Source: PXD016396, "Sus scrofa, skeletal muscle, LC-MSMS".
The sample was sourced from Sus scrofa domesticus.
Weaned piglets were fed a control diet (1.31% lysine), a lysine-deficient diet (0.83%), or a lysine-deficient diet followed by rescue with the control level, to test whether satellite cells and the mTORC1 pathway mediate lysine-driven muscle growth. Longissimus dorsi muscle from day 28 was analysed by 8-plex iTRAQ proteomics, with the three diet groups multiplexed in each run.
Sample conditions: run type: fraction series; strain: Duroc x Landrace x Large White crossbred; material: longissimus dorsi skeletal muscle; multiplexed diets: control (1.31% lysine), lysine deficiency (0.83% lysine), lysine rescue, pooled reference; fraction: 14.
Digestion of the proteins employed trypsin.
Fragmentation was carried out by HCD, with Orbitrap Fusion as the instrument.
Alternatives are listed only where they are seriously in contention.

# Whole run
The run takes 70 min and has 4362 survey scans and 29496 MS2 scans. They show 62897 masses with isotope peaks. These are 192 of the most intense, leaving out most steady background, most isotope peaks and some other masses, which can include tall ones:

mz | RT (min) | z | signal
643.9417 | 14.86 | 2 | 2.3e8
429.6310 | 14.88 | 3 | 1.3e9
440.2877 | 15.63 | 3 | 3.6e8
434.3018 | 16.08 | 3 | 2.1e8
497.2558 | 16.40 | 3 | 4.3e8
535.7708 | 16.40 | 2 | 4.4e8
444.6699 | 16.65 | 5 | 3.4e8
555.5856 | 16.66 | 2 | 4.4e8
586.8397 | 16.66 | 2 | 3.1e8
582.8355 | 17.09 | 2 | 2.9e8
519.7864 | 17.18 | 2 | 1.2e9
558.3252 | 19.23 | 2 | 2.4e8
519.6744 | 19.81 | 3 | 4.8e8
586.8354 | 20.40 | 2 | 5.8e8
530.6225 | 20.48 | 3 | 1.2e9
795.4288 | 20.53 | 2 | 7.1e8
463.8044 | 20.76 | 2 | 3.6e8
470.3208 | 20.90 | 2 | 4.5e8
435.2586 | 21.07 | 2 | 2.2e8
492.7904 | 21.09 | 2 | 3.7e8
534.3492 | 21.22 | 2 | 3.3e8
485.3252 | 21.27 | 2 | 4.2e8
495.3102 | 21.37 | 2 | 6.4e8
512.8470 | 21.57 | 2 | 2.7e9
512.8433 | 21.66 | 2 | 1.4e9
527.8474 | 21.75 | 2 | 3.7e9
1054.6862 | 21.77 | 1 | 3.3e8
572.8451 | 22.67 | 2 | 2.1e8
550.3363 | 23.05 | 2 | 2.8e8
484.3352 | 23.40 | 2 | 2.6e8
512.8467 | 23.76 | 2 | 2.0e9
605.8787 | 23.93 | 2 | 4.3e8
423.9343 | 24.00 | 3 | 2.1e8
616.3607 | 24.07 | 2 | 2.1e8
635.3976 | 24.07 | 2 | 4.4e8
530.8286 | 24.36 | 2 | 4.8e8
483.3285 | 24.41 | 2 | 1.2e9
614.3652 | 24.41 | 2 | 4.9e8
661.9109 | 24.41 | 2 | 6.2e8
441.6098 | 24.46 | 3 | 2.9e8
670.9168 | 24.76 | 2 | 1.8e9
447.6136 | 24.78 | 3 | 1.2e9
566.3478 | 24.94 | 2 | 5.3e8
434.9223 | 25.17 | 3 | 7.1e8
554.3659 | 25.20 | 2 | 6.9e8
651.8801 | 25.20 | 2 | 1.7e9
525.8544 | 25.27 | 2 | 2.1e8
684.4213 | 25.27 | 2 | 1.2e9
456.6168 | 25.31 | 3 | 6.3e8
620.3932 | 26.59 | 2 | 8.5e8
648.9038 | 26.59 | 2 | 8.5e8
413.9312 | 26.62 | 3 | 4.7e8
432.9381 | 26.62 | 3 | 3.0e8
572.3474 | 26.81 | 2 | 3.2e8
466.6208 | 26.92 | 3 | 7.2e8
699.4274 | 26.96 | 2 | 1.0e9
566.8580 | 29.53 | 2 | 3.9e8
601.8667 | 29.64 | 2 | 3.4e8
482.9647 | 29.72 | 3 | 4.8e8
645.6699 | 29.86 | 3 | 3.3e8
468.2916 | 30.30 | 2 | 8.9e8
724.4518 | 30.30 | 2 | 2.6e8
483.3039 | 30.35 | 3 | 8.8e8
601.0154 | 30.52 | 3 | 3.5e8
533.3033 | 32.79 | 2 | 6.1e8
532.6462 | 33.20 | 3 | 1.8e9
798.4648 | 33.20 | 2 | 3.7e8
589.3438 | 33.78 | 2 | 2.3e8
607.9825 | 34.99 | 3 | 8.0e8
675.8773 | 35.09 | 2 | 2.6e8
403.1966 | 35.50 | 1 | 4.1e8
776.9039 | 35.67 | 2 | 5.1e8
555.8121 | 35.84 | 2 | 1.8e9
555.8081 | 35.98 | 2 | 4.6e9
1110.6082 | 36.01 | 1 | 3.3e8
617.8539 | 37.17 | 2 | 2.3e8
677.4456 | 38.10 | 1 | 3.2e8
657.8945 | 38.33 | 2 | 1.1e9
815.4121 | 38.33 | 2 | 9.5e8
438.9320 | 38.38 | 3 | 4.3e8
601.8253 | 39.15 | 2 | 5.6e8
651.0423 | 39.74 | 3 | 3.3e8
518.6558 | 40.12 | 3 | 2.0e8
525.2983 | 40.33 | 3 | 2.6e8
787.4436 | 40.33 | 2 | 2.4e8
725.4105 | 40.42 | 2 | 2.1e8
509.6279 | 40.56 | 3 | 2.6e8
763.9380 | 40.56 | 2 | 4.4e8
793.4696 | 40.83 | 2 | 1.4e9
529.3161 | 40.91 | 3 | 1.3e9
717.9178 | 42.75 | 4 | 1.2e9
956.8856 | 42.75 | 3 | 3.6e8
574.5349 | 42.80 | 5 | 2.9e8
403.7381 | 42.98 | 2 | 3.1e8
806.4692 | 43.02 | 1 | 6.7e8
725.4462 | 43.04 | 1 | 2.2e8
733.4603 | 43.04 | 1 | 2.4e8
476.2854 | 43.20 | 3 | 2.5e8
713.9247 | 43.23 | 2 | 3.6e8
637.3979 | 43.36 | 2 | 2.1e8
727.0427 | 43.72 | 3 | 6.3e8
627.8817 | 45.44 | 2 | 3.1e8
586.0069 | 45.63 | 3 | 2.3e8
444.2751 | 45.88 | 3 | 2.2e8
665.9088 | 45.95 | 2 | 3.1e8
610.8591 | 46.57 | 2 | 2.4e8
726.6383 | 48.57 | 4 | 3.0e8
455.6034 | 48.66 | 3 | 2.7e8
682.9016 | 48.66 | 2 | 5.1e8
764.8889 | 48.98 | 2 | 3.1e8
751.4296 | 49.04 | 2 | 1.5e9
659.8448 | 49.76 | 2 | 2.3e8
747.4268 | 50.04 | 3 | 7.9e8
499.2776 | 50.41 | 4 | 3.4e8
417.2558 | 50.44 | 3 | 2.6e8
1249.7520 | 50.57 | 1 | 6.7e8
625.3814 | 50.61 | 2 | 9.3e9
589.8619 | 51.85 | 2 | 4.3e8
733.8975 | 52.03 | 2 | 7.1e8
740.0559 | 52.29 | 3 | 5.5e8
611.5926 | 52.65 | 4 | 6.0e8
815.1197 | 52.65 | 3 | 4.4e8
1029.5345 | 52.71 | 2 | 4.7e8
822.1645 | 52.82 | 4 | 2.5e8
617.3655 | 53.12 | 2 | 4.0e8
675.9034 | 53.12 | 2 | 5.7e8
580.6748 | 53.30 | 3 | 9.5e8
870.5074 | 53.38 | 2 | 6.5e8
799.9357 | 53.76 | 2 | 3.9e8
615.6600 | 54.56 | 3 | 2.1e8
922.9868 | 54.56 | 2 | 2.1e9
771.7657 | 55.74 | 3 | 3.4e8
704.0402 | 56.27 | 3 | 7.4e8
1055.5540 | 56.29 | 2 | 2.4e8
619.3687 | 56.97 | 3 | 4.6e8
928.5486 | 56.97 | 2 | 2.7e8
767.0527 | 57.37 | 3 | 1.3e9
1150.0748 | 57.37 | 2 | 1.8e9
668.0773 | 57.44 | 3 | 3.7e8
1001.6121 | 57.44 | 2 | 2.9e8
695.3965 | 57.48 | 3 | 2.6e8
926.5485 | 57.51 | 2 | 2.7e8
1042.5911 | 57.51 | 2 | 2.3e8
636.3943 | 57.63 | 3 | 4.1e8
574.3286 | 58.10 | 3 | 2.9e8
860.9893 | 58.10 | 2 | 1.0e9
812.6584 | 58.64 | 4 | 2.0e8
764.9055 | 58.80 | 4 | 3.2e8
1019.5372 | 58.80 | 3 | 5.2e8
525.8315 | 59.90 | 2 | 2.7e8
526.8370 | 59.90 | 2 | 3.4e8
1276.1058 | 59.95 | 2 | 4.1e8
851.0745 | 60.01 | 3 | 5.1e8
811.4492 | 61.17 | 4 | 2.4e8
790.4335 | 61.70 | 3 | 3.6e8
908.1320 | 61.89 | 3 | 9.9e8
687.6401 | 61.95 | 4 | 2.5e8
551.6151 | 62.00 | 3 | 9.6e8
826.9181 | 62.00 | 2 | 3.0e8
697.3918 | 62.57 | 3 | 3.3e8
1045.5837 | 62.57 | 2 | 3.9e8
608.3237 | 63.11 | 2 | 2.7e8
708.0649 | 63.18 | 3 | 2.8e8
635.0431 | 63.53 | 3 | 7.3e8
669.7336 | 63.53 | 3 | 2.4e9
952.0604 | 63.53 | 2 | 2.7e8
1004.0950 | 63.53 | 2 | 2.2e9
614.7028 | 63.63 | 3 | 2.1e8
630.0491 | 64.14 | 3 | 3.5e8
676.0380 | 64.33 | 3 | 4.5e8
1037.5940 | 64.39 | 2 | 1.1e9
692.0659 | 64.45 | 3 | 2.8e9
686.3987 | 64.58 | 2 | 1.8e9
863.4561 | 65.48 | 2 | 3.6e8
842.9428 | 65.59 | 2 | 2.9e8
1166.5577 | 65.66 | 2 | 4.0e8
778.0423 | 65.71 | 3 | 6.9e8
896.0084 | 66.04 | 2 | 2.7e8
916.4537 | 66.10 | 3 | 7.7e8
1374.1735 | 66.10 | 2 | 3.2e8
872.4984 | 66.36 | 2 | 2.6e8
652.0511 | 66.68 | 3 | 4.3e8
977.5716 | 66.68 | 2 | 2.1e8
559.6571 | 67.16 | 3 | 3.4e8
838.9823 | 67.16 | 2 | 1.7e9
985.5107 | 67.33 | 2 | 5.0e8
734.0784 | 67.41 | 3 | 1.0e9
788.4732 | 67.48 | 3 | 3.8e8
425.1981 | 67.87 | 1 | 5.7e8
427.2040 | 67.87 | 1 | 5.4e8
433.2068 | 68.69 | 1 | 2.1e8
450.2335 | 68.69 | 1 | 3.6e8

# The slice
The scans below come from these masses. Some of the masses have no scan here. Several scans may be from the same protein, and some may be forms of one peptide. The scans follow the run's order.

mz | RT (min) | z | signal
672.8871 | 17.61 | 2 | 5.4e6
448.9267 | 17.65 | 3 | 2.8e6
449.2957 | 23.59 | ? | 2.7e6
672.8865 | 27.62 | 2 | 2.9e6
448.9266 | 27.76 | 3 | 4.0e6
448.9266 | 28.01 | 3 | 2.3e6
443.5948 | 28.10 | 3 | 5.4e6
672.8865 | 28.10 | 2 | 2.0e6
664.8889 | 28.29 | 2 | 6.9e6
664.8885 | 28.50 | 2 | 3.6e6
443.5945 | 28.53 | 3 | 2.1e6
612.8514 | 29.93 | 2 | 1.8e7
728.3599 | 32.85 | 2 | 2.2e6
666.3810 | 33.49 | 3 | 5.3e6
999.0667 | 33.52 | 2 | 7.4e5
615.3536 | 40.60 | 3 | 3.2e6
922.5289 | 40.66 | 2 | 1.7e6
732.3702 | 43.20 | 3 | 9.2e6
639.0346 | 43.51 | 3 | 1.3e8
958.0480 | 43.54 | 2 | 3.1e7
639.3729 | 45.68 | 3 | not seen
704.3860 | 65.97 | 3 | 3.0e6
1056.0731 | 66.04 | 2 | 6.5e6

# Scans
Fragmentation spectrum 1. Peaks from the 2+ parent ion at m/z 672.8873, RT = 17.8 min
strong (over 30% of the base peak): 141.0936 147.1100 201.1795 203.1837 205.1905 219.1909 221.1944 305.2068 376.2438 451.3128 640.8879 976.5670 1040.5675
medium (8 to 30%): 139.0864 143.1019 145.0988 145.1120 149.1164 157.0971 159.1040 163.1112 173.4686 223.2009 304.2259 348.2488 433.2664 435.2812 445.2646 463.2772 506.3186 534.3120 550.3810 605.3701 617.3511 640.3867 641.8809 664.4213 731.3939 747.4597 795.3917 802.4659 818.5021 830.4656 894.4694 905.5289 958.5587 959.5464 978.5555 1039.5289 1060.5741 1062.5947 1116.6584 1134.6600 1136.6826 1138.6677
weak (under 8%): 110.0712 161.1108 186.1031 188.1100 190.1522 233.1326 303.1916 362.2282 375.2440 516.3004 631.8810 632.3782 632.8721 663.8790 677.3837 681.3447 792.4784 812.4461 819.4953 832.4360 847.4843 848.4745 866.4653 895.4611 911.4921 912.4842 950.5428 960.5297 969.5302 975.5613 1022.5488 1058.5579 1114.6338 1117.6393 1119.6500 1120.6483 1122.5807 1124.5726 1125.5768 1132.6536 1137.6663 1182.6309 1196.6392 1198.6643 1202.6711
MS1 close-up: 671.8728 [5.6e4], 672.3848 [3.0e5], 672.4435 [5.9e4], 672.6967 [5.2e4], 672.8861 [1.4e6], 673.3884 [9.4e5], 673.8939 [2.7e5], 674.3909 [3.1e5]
Fragment matches: y1 +K(itraq8) = 451.31, y2 +V = 550.38, y3 +N = 664.42, y6 +SAM(ox) = 969.53, b1 +(itraq8)-A = 376.24, b2 +S = 463.28, b3 +A = 534.31, b4 +M(ox) = 681.34, b5 +N = 795.39, b6 +V = 894.47, y4-CH4SO = 747.46, y6-CH4SO = 905.53, b2-H2O = 445.26, b3-H2O = 516.30, b4-CH4SO = 617.35, b5-CH4SO = 731.39, a1 = 348.25, a2 = 435.28, a3 = 506.32, a6 = 866.47, precursor-CH4SO++ = 640.89, precursor-H2O++ = 663.88, cleaved tag = 305.21
Interpretation: (itraq8)-ASAM(ox)NVK(itraq8)
Est. probability: 99%
Source protein: Myomesin-1 (MYOM1, A0A480KXA1)

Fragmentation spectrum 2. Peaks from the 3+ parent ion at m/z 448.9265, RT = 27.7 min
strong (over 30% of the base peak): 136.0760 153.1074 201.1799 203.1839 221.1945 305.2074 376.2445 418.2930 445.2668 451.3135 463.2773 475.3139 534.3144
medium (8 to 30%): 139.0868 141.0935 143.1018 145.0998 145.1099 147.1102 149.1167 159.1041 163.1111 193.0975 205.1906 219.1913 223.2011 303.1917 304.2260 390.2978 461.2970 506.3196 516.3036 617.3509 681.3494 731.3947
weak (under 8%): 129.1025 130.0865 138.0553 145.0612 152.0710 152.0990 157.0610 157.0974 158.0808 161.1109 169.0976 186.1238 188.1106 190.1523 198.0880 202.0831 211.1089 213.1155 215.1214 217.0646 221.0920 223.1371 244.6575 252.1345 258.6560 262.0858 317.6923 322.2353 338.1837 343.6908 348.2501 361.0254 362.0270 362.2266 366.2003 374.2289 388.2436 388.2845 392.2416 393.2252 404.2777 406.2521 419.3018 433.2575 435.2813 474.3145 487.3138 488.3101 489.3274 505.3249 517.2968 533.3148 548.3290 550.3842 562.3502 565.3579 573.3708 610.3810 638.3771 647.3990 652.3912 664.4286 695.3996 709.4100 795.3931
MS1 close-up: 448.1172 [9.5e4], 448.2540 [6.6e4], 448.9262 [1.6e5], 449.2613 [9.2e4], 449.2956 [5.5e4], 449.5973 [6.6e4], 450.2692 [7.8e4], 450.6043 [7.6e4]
The same neutral mass as scan 1, at another charge, but 10 min later. Shared peaks include scan 1's b1, b2, b3, b4, b5, y1, y2 and y3.
Fragment matches: y1 +K(itraq8) = 451.31, y2 +V = 550.38, y3 +N = 664.43, b1 +(itraq8)-A = 376.24, b2 +S = 463.28, b3 +A = 534.31, b4 +M(ox) = 681.35, b5 +N = 795.39, y3-NH3 = 647.40, b2-H2O = 445.27, b3-H2O = 516.30, b4-CH4SO = 617.35, b5-CH4SO = 731.39, a1 = 348.25, a2 = 435.28, a3 = 506.32
Interpretation: (itraq8)-ASAM(ox)NVK(itraq8)
Est. probability: 99%
Source protein: Myomesin-1 (MYOM1, A0A480KXA1)

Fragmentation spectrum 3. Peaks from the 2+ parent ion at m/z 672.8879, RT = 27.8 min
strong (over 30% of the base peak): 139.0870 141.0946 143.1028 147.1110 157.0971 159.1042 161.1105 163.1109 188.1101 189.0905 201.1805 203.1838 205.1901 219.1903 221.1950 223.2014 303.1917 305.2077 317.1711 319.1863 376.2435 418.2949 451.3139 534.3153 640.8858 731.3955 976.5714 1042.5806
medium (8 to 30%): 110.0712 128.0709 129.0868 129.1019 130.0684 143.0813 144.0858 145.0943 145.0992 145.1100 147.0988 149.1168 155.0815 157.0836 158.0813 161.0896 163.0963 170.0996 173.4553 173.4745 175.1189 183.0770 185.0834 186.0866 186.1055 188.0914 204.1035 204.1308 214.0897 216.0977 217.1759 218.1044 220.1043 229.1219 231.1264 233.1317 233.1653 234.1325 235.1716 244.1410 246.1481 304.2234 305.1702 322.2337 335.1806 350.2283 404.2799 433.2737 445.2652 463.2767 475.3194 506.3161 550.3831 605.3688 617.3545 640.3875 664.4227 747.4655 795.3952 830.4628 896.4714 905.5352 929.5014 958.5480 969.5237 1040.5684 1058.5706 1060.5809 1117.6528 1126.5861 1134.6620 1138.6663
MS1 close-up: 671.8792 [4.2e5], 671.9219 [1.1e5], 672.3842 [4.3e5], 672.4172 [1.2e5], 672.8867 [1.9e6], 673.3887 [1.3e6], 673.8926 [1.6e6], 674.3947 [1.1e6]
The same precursor as scan 1, but 10 min later. Recurring here: that scan's b1, b2, b3, b5, y1, y2, y3 and y6.
Fragment matches: y1 +K(itraq8) = 451.31, y2 +V = 550.38, y3 +N = 664.42, y6 +SAM(ox) = 969.52, b1 +(itraq8)-A = 376.24, b2 +S = 463.28, b3 +A = 534.32, b5 +M(ox)N = 795.40, b2-H2O = 445.27, b4-CH4SO = 617.35, b5-CH4SO = 731.40, b6-CH4SO = 830.46, a3 = 506.32, precursor-CH4SO++ = 640.89, cleaved tag = 305.21
Interpretation: (itraq8)-ASAM(ox)NVK(itraq8)
Est. probability: 90%
Source protein: Myomesin-1 (MYOM1, A0A480KXA1)

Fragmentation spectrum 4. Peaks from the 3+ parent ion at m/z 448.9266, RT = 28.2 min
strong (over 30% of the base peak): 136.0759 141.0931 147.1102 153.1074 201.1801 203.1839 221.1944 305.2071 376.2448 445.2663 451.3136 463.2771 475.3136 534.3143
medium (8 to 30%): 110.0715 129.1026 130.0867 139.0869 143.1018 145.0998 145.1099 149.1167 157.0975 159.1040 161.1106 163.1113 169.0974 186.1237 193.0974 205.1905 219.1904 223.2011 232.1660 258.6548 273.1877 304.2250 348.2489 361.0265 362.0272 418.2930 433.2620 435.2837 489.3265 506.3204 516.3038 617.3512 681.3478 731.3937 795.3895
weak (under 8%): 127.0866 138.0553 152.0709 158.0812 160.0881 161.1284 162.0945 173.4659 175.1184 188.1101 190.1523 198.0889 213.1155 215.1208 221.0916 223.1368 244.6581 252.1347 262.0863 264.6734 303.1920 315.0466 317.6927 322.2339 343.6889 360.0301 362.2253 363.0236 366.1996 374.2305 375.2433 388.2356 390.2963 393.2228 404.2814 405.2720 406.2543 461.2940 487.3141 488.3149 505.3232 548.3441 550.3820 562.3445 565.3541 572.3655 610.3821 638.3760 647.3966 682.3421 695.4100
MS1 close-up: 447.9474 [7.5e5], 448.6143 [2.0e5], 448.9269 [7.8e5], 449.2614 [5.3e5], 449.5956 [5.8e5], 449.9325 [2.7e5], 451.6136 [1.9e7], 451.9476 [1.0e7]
The same precursor as scan 2 and at about the same time. The peaks in common include scan 2's b1, b2, b3, b4, b5, y1 and y2.
Fragment matches: y1 +K(itraq8) = 451.31, y2 +V = 550.38, b1 +(itraq8)-A = 376.24, b2 +S = 463.28, b3 +A = 534.31, b4 +M(ox) = 681.35, b5 +N = 795.39, y3-NH3 = 647.40, b2-H2O = 445.27, b3-H2O = 516.30, b4-CH4SO = 617.35, b5-CH4SO = 731.39, a1 = 348.25, a2 = 435.28, a3 = 506.32, cleaved tag = 305.21
Interpretation: (itraq8)-ASAM(ox)NVK(itraq8)
Est. probability: 99%
Source protein: Myomesin-1 (MYOM1, A0A480KXA1)

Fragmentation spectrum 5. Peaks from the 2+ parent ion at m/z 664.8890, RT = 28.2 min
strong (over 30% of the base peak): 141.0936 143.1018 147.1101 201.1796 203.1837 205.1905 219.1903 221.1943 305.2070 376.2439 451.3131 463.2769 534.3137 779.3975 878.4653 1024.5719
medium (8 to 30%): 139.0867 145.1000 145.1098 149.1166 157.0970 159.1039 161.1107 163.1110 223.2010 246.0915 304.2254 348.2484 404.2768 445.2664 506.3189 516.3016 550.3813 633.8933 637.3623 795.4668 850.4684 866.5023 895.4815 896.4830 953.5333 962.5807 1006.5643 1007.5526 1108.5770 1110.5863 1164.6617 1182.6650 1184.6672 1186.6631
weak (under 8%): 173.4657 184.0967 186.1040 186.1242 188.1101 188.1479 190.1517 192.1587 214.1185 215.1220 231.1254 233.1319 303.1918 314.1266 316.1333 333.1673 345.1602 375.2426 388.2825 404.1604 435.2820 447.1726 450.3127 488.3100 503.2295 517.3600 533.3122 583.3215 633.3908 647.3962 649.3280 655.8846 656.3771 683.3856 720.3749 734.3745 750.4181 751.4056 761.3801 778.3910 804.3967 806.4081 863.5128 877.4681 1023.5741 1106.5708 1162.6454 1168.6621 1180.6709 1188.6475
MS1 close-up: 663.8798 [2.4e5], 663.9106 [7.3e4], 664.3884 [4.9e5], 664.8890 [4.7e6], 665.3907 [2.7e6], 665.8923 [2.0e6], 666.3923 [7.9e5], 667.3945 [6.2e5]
Compared with scan 2, this peptide measures about 15.99 Da lighter. The peaks in common include that scan's b1, b2, b3, y1 and y2. Moved by the same mass: scan 2's b5 to 779.40.
Fragment matches: y1 +K(itraq8) = 451.31, y2 +V = 550.38, y4 +MN = 795.47, y5 +A = 866.50, y6 +S = 953.53, b1 +(itraq8)-A = 376.24, b2 +S = 463.28, b3 +A = 534.31, b5 +MN = 779.40, b6 +V = 878.47, y3-NH3 = 647.40, b2-H2O = 445.27, b3-H2O = 516.30, b5-H2O = 761.38, a1 = 348.25, a2 = 435.28, a3 = 506.32, a5 = 751.41, a6 = 850.47, precursor-H2O++ = 655.88, precursor-NH3++ = 656.38
Interpretation: (itraq8)-ASAMNVK(itraq8)
Est. probability: 90%
Source protein: Myomesin-1 (MYOM1, A0A480KXA1)

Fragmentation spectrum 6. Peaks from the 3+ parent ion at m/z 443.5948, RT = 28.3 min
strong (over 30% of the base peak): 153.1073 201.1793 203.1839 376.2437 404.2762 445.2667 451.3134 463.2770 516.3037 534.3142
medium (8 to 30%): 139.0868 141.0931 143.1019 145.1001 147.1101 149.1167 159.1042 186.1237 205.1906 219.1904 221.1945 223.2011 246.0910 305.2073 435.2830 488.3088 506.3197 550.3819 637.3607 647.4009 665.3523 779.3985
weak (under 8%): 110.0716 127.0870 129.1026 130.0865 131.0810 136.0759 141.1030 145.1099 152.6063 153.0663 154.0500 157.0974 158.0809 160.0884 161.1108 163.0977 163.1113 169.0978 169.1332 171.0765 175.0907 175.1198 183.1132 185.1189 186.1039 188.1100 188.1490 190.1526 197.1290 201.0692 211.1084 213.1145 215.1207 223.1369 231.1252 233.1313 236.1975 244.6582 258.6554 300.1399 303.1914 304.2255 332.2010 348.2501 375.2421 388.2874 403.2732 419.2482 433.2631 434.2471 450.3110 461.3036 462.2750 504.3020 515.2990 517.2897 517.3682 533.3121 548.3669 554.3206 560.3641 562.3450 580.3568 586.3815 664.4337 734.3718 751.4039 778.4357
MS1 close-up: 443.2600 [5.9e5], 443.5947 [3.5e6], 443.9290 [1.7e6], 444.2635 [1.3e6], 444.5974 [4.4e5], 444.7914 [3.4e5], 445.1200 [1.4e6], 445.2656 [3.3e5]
The same neutral mass as scan 5, in a different charge state and at about the same time. Shared peaks include scan 5's b1, b2, b3, b5, y1 and y2.
Fragment matches: y1 +K(itraq8) = 451.31, y2 +V = 550.38, b1 +(itraq8)-A = 376.24, b2 +S = 463.28, b3 +A = 534.31, b4 +M = 665.35, b5 +N = 779.40, y3-NH3 = 647.40, y4-NH3 = 778.44, b2-H2O = 445.27, b3-H2O = 516.30, a1 = 348.25, a2 = 435.28, a3 = 506.32, a4 = 637.36, a5 = 751.40, cleaved tag = 305.21
Interpretation: (itraq8)-ASAMNVK(itraq8)
Est. probability: 98%
Source protein: Myomesin-1 (MYOM1, A0A480KXA1)

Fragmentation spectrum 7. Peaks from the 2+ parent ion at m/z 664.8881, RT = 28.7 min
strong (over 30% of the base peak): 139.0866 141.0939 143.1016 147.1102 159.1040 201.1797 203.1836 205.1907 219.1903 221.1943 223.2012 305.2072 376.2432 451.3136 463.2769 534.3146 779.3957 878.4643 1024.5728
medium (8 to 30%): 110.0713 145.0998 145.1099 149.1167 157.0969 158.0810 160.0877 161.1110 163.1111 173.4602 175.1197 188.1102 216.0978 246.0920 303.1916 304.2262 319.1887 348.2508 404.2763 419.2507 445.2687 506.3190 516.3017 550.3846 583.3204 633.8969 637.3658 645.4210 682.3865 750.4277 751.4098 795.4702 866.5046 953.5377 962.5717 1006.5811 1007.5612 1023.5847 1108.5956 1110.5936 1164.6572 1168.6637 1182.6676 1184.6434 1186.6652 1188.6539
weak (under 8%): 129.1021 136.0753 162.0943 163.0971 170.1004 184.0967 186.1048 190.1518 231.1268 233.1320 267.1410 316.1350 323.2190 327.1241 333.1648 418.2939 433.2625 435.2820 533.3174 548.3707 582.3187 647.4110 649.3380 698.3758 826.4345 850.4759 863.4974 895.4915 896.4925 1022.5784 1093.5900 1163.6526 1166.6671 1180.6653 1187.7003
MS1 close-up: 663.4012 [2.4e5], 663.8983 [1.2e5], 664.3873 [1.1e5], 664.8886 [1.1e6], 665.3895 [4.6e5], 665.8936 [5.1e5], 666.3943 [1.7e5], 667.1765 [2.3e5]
The same neutral mass as scan 6, at another charge and at about the same time. The peaks in common include scan 6's b1, b2, b3, b5, y1 and y2.
Fragment matches: y1 +K(itraq8) = 451.31, y2 +V = 550.38, y4 +MN = 795.47, y5 +A = 866.50, y6 +S = 953.54, b1 +(itraq8)-A = 376.24, b2 +S = 463.28, b3 +A = 534.31, b5 +MN = 779.40, b6 +V = 878.46, y3-NH3 = 647.41, b2-H2O = 445.27, b3-H2O = 516.30, a1 = 348.25, a2 = 435.28, a3 = 506.32
Interpretation: (itraq8)-ASAMNVK(itraq8)
Est. probability: 90%
Source protein: Myomesin-1 (MYOM1, A0A480KXA1)

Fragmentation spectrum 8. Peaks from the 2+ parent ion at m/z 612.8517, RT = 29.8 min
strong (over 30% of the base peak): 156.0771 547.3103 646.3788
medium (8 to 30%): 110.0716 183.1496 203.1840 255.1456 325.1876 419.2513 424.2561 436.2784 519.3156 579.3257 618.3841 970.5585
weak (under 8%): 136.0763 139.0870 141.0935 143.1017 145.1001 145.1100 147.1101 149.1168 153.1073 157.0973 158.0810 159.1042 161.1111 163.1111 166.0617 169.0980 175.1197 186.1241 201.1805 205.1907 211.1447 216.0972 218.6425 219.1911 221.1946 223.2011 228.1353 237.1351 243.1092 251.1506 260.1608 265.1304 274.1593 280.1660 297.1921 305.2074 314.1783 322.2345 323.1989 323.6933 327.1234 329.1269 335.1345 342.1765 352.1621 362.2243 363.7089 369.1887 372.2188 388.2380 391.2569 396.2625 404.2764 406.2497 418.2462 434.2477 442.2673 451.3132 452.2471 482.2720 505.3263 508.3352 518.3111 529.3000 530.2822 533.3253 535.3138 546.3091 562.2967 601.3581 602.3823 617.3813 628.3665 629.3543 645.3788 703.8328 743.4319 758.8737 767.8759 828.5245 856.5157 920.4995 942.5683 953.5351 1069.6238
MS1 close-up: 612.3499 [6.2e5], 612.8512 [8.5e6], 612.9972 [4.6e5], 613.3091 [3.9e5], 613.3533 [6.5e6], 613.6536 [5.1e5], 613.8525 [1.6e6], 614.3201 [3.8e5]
Fragment matches: y1 +H = 156.08, y2 +V = 255.15, y3 +N = 369.19, y4 +I = 482.27, y5 +P = 579.33, b1 +(itraq8)-N = 419.25, b2 +Q = 547.31, b3 +V = 646.38, b4 +P = 743.43, b5 +I = 856.52, b6 +N = 970.56, b7 +V = 1069.62, y2-H2O = 237.14, y3-NH3 = 352.16, y5-NH3 = 562.30, b2-H2O = 529.30, b2-NH3 = 530.28, b3-H2O = 628.37, b3-NH3 = 629.35, b6-NH3 = 953.54, a1 = 391.26, a2 = 519.32, a3 = 618.38, a5 = 828.52, a6 = 942.57, PI-CO internal = 183.15, PI internal = 211.14, QV internal = 228.14, QVP internal = 325.19, VPIN internal = 424.26, imm. H = 110.07
Interpretation: (itraq8)-NQVPINVH
Est. probability: 99%
Source protein: Myomesin-1 (MYOM1, A0A480KXA1)

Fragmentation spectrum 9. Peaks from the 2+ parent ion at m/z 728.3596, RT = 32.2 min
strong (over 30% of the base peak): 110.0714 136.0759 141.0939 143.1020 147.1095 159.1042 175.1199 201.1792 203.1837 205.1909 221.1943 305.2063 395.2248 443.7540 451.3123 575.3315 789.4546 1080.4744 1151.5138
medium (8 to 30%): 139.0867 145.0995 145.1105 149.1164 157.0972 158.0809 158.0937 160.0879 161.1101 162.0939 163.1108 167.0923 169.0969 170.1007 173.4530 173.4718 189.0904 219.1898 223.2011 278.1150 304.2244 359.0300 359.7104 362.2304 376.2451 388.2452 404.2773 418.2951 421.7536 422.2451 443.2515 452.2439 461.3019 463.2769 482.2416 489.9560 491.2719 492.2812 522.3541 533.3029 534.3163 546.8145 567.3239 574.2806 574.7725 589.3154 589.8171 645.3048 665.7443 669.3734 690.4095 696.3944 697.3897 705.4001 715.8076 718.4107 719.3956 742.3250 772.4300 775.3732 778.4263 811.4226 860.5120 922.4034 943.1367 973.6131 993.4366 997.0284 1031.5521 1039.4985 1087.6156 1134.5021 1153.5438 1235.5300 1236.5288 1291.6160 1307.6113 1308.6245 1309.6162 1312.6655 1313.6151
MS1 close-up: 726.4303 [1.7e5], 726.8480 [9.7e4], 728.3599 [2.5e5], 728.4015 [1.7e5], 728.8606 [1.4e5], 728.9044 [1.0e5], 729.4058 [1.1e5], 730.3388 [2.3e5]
Fragment matches: y1 +R = 175.12, y4 +GYS = 482.24, y5 +Y = 645.30, y7 +YN = 922.40, y8 +A = 993.44, y9 +S = 1080.47, b1 +(itraq8)-A = 376.25, b2 +S = 463.28, b3 +A = 534.32, b4 +Y = 697.39, b5 +N = 811.42, y1-NH3 = 158.09, y6-NH3 = 742.33, imm. Y = 136.08
Interpretation: (itraq8)-ASAYNYGYSR
Est. probability: 85%
Lower-ranked matches: something unlisted (15%)
Source protein: Myomesin-1 (MYOM1, A0A480KXA1)

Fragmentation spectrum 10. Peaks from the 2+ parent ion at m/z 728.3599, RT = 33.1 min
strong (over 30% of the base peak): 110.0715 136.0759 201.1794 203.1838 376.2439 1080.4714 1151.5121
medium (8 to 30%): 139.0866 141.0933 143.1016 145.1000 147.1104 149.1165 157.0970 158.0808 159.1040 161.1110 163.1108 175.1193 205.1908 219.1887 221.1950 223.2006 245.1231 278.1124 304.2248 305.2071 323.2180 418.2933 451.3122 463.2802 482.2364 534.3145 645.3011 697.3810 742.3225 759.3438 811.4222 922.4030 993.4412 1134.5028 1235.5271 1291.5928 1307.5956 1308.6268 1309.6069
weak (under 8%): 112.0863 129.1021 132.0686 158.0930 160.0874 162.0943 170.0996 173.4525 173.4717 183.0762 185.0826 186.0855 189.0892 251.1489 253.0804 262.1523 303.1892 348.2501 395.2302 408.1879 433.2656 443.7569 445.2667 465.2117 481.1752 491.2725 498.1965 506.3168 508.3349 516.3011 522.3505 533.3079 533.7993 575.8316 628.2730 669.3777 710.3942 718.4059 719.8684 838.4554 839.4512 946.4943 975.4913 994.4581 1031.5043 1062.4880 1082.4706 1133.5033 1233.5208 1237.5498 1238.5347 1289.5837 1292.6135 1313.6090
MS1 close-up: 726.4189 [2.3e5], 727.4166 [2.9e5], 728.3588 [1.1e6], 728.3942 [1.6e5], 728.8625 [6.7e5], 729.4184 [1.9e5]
The same precursor as scan 9. Shared peaks include scan 9's b4, b5, y1, y4, y5, y7, y8 and y9.
Fragment matches: y1 +R = 175.12, y2 +S = 262.15, y4 +GY = 482.24, y5 +Y = 645.30, y6 +N = 759.34, y7 +Y = 922.40, y8 +A = 993.44, y9 +S = 1080.47, b1 +(itraq8)-A = 376.24, b2 +S = 463.28, b3 +A = 534.31, b4 +Y = 697.38, b5 +N = 811.42, b7 +YG = 1031.50, y1-NH3 = 158.09, y2-NH3 = 245.12, y3-NH3 = 408.19, y4-NH3 = 465.21, y5-NH3 = 628.27, y6-NH3 = 742.32, b2-H2O = 445.27, b3-H2O = 516.30, a1 = 348.25, a3 = 506.32, YNYG internal = 498.20, imm. R-NH3 = 112.09, imm. Y = 136.08
Interpretation: (itraq8)-ASAYNYGYSR
Est. probability: 99%
Source protein: Myomesin-1 (MYOM1, A0A480KXA1)

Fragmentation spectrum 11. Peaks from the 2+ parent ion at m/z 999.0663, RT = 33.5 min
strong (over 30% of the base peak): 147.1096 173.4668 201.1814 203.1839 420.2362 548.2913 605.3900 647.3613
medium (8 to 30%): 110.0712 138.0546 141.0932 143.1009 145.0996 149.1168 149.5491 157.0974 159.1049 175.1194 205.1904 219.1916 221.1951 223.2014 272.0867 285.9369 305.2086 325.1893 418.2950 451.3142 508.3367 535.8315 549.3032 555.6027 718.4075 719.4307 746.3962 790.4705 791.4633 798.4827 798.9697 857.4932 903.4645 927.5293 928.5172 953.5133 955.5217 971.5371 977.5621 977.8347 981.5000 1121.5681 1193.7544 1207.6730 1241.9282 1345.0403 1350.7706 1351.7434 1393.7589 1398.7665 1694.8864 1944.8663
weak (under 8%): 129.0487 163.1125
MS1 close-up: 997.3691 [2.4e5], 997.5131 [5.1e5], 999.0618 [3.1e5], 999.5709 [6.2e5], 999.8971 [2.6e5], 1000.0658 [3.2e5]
Fragment matches: y1 +K(itraq8) = 451.31, y2 +G = 508.34, y3 +P = 605.39, y4 +N = 719.43, y5 +A = 790.47, y6 +H = 927.53, y10 = 1350.77, b1 +(itraq8)-N(deam) = 420.24, b2 +Q = 548.29, b3 +V = 647.36, b5 +PI = 857.49, b6 +N = 971.54, b8 +VH = 1207.67, b6-H2O = 953.51, imm. H = 110.07, cleaved tag = 305.21
Interpretation: (itraq8)-N(deam)QVPINVHANPGK(itraq8)
Est. probability: 99%
Source protein: Myomesin-1 (MYOM1, A0A480KXA1)

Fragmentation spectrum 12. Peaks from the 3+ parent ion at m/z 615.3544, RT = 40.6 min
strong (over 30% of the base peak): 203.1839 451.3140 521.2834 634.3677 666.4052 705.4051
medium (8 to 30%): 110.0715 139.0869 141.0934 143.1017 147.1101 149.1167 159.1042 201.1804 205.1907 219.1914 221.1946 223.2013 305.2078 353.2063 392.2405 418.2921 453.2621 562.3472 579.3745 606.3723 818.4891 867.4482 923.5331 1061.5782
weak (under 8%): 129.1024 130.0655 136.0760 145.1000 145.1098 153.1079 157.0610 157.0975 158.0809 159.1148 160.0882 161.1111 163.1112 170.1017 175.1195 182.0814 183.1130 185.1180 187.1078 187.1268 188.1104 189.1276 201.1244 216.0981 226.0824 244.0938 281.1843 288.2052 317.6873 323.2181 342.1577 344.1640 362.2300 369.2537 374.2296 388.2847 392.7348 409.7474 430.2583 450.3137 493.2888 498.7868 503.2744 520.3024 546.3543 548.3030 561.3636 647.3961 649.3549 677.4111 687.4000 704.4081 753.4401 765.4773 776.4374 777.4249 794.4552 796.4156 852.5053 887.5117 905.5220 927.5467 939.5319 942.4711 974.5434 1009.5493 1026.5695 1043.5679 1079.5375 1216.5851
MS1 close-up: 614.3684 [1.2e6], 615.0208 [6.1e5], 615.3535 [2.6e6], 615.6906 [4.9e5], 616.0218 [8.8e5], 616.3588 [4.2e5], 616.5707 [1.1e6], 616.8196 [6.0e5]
Fragment matches: y1 +K(itraq8) = 451.31, y2 +Q = 579.37, y3 +S = 666.41, y4 +V = 765.48, y5 +S = 852.51, y6 +S = 939.53, y7 +S = 1026.57, b1 +(itraq8)-S = 392.24, b2 +E = 521.28, b3 +L = 634.37, b4 +A = 705.41, b5 +L = 818.49, b6 +S = 905.52, y2-H2O = 561.36, y2-NH3 = 562.35, y7-NH3 = 1009.55, b2-H2O = 503.27, b4-H2O = 687.40, b6-H2O = 887.51, b7-H2O = 974.54, b8-H2O = 1061.58, a2 = 493.29, a3 = 606.37, a4 = 677.41, LS-H2O internal = 183.11, SV internal = 187.11, LS internal = 201.12, SQ internal = 216.10
Interpretation: (itraq8)-SELALSSSVSQK(itraq8)
Est. probability: 99%
Source protein: Myomesin-1 (MYOM1, A0A480KXA1)

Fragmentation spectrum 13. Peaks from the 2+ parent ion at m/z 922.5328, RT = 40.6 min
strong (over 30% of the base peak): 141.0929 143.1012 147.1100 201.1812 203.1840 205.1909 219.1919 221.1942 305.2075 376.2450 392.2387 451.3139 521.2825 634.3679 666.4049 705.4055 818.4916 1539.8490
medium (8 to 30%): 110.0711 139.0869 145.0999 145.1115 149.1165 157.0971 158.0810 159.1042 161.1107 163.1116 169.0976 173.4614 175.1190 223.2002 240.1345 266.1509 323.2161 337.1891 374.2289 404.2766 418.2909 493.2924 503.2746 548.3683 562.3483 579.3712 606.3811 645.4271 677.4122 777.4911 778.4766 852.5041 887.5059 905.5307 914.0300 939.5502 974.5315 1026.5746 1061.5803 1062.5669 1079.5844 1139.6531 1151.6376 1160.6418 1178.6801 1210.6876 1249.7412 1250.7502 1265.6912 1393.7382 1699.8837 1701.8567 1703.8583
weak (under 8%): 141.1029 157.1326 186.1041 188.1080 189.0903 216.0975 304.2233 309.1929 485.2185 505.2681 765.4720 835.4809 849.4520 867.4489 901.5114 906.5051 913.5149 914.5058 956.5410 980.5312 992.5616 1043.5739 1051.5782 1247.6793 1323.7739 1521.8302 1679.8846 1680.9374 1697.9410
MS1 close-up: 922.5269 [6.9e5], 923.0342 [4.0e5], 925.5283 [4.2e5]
The same neutral mass as scan 12, in a different charge state and at about the same time. Shared peaks include that scan's b6, y1, y2, y3, y4, y5, y6 and y7.
Fragment matches: y1 +K(itraq8) = 451.31, y2 +Q = 579.37, y3 +S = 666.40, y4 +V = 765.47, y5 +S = 852.50, y6 +S = 939.55, y7 +S = 1026.57, y8 +L = 1139.65, y9 +A = 1210.69, y10 +L = 1323.77, b1 +(itraq8)-S = 392.24, b2 +E = 521.28, b3 +L = 634.37, b4 +A = 705.41, b5 +L = 818.49, b6 +S = 905.53, b7 +S = 992.56, b8 +S = 1079.58, b10 +VS = 1265.69, b11 +Q = 1393.74, y2-NH3 = 562.35, y5-NH3 = 835.48, y7-NH3++ = 505.27, b2-H2O = 503.27, b6-H2O = 887.51, b7-H2O = 974.53, b8-H2O = 1061.58, b9-H2O = 1160.64, b10-H2O = 1247.68, a2 = 493.29, a3 = 606.38, a4 = 677.41, precursor-H2O++ = 913.51, precursor-NH3++ = 914.03
Interpretation: (itraq8)-SELALSSSVSQK(itraq8)
Est. probability: 99%
Source protein: Myomesin-1 (MYOM1, A0A480KXA1)

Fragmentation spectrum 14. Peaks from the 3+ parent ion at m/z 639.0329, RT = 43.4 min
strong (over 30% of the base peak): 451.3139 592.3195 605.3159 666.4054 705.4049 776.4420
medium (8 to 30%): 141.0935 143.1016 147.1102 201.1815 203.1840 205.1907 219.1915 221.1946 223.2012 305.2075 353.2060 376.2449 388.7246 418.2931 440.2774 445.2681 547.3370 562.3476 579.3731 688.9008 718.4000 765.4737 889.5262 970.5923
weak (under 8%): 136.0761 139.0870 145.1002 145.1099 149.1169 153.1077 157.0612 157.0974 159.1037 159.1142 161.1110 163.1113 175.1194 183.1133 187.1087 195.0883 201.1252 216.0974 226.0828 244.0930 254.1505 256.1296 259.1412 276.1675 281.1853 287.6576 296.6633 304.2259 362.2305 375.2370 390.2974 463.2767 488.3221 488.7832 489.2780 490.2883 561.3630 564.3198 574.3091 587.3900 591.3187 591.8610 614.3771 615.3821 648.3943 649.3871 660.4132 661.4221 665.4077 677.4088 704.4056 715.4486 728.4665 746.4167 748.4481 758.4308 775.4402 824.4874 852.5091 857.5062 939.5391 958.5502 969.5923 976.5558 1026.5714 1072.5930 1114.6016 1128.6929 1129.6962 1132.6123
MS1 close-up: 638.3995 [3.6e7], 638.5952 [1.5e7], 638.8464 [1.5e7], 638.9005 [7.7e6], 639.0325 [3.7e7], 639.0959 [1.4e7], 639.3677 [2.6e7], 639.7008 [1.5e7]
Against scan 13, the neutral mass is about 71.03 Da heavier. The peaks in common include that scan's y1, y2, y3, y4, y5, y6 and y7. Shifted by that mass: scan 13's b1 to 463.28 (b2 here), b2 to 592.32 (b3 here), b3 to 705.40 (b4 here), b4 to 776.44 (b5 here), b5 to 889.53 (b6 here).
Fragment matches: y1 +K(itraq8) = 451.31, y2 +Q = 579.37, y3 +S = 666.41, y4 +V = 765.47, y5 +S = 852.51, y6 +S = 939.54, y7 +S = 1026.57, b1 +(itraq8)-A = 376.24, b2 +S = 463.28, b3 +E = 592.32, b4 +L = 705.40, b5 +A = 776.44, b6 +L = 889.53, b7 +S = 976.56, y2-H2O = 561.36, y2-NH3 = 562.35, y3-H2O = 648.39, y3-NH3 = 649.39, y4-NH3 = 748.45, y11-NH3++ = 718.40, b2-H2O = 445.27, b3-H2O = 574.31, b5-H2O = 758.43, b7-H2O = 958.55, b9-H2O = 1132.61, a3 = 564.32, a4 = 677.41, SV internal = 187.11, SQ internal = 216.10
Interpretation: (itraq8)-ASELALSSSVSQK(itraq8)
Est. probability: 99%
Source protein: Myomesin-1 (MYOM1, A0A480KXA1)

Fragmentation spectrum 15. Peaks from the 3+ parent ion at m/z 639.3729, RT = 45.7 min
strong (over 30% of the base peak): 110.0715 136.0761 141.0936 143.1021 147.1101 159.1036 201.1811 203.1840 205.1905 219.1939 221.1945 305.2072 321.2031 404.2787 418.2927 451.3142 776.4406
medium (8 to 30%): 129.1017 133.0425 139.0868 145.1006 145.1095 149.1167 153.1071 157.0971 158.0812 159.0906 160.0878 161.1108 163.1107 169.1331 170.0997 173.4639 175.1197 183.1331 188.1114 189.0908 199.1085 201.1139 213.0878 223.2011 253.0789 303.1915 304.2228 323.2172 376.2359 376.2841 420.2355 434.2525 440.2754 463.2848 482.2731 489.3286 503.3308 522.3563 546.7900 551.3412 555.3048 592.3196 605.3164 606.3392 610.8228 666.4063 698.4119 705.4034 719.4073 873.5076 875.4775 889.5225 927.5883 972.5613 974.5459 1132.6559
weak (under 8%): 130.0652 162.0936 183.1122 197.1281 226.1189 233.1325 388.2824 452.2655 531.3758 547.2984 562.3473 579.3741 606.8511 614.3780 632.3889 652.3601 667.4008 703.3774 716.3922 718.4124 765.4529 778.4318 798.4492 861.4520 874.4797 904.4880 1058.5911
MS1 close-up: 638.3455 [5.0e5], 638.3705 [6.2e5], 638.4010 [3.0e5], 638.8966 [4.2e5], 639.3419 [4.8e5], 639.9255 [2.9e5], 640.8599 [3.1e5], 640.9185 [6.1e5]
Fragment matches: y1 +K(itraq8) = 451.31, y2 +Q = 579.37, y3 +S = 666.41, b3 +(itraq8)-ASE = 592.32, b4 +L = 705.40, b5 +A = 776.44, b6 +L = 889.52, y2-NH3 = 562.35
Interpretation: (itraq8)-ASELALSSSVSQK(itraq8) selected as M+1
Est. probability: 90%
Source protein: Myomesin-1 (MYOM1, A0A480KXA1)

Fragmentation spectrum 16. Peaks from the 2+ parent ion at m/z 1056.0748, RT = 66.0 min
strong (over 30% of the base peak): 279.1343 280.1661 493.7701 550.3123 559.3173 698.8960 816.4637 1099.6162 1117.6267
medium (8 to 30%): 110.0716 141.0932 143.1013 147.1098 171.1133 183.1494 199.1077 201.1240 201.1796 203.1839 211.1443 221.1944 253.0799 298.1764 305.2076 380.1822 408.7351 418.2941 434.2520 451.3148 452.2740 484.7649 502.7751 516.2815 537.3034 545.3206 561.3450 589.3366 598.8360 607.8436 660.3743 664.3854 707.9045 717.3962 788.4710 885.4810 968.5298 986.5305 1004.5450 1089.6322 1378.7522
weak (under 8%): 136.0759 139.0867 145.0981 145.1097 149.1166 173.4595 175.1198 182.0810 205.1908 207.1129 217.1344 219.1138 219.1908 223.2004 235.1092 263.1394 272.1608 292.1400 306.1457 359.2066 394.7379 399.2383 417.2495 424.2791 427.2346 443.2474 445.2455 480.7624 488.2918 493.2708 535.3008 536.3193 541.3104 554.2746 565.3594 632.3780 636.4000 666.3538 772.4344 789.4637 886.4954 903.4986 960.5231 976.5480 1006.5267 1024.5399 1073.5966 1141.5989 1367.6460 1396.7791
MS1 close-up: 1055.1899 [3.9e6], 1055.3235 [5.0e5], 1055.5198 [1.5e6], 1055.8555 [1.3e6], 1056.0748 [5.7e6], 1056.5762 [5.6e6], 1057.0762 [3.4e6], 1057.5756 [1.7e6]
Fragment matches: y1 +Y = 182.08, y2 +P = 279.13, y3 +T = 380.18, b2 +(itraq8)-FH = 589.34, b3 +A = 660.37, b4 +G = 717.40, b5 +V = 816.46, b6 +S = 903.50, b7 +T = 1004.55, b8 +L = 1117.63, b8++ = 559.32, b9++ +P = 607.84, b10++ +L = 664.39, b11++ +S = 707.90, b6-H2O = 885.48, b7-H2O = 986.53, b8-H2O = 1099.62, b8-H2O++ = 550.31, b9-H2O++ = 598.84, b11-H2O = 1396.78, b11-H2O++ = 698.90, b12-H2O++ = 772.43, a2 = 561.35, a3 = 632.38, a5 = 788.47, a7 = 976.55, a8 = 1089.63, AV internal = 171.11, LP-CO internal = 183.15, TP internal = 199.11, LS internal = 201.12, SF-CO internal = 207.11, LP internal = 211.14, FA internal = 219.11, SF internal = 235.11, AVT internal = 272.16, PLS-H2O internal = 280.17, PLS internal = 298.18, SFA internal = 306.15, PLSF internal = 445.25, PLSFA internal = 516.28, imm. H = 110.07, imm. Y = 136.08
Interpretation: (itraq8)-FHAGVSTLPLSFAVTPY
Est. probability: 99%
Source protein: Myomesin-1 (MYOM1, A0A480KXA1)

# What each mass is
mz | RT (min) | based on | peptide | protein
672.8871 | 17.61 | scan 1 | (itraq8)-ASAM(ox)NVK(itraq8) | MYOM1
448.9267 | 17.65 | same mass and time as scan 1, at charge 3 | (itraq8)-ASAM(ox)NVK(itraq8) | MYOM1
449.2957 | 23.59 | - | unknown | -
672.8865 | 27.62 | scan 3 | (itraq8)-ASAM(ox)NVK(itraq8) | MYOM1
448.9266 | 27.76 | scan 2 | (itraq8)-ASAM(ox)NVK(itraq8) | MYOM1
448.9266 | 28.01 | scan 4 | (itraq8)-ASAM(ox)NVK(itraq8) | MYOM1
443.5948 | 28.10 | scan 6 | (itraq8)-ASAMNVK(itraq8) | MYOM1
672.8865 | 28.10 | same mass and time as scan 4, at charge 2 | (itraq8)-ASAM(ox)NVK(itraq8) | MYOM1
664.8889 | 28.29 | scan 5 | (itraq8)-ASAMNVK(itraq8) | MYOM1
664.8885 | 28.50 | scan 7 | (itraq8)-ASAMNVK(itraq8) | MYOM1
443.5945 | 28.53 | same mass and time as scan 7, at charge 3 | (itraq8)-ASAMNVK(itraq8) | MYOM1
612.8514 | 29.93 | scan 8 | (itraq8)-NQVPINVH | MYOM1
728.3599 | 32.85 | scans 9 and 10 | (itraq8)-ASAYNYGYSR | MYOM1
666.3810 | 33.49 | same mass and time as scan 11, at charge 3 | (itraq8)-N(deam)QVPINVHANPGK(itraq8) | MYOM1
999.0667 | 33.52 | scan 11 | (itraq8)-N(deam)QVPINVHANPGK(itraq8) | MYOM1
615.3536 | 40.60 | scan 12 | (itraq8)-SELALSSSVSQK(itraq8) | MYOM1
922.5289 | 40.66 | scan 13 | (itraq8)-SELALSSSVSQK(itraq8) | MYOM1
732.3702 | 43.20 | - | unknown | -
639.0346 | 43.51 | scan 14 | (itraq8)-ASELALSSSVSQK(itraq8) | MYOM1
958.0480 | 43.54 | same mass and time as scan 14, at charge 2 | (itraq8)-ASELALSSSVSQK(itraq8) | MYOM1
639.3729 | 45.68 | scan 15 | (itraq8)-ASELALSSSVSQK(itraq8) selected as M+1 | MYOM1
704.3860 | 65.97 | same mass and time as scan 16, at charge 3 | (itraq8)-FHAGVSTLPLSFAVTPY | MYOM1
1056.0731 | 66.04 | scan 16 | (itraq8)-FHAGVSTLPLSFAVTPY | MYOM1

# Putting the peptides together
- Scans 1, 2, 3, 4, 5, 6, 7, 8, 9, 10, 11, 12, 13, 14, 15 and 16: 7 peptides of Myomesin-1 (MYOM1, A0A480KXA1). These scans cover residues 77-89, 91-100, 281-293, 320-326 and 349-365 of its 1656 residues.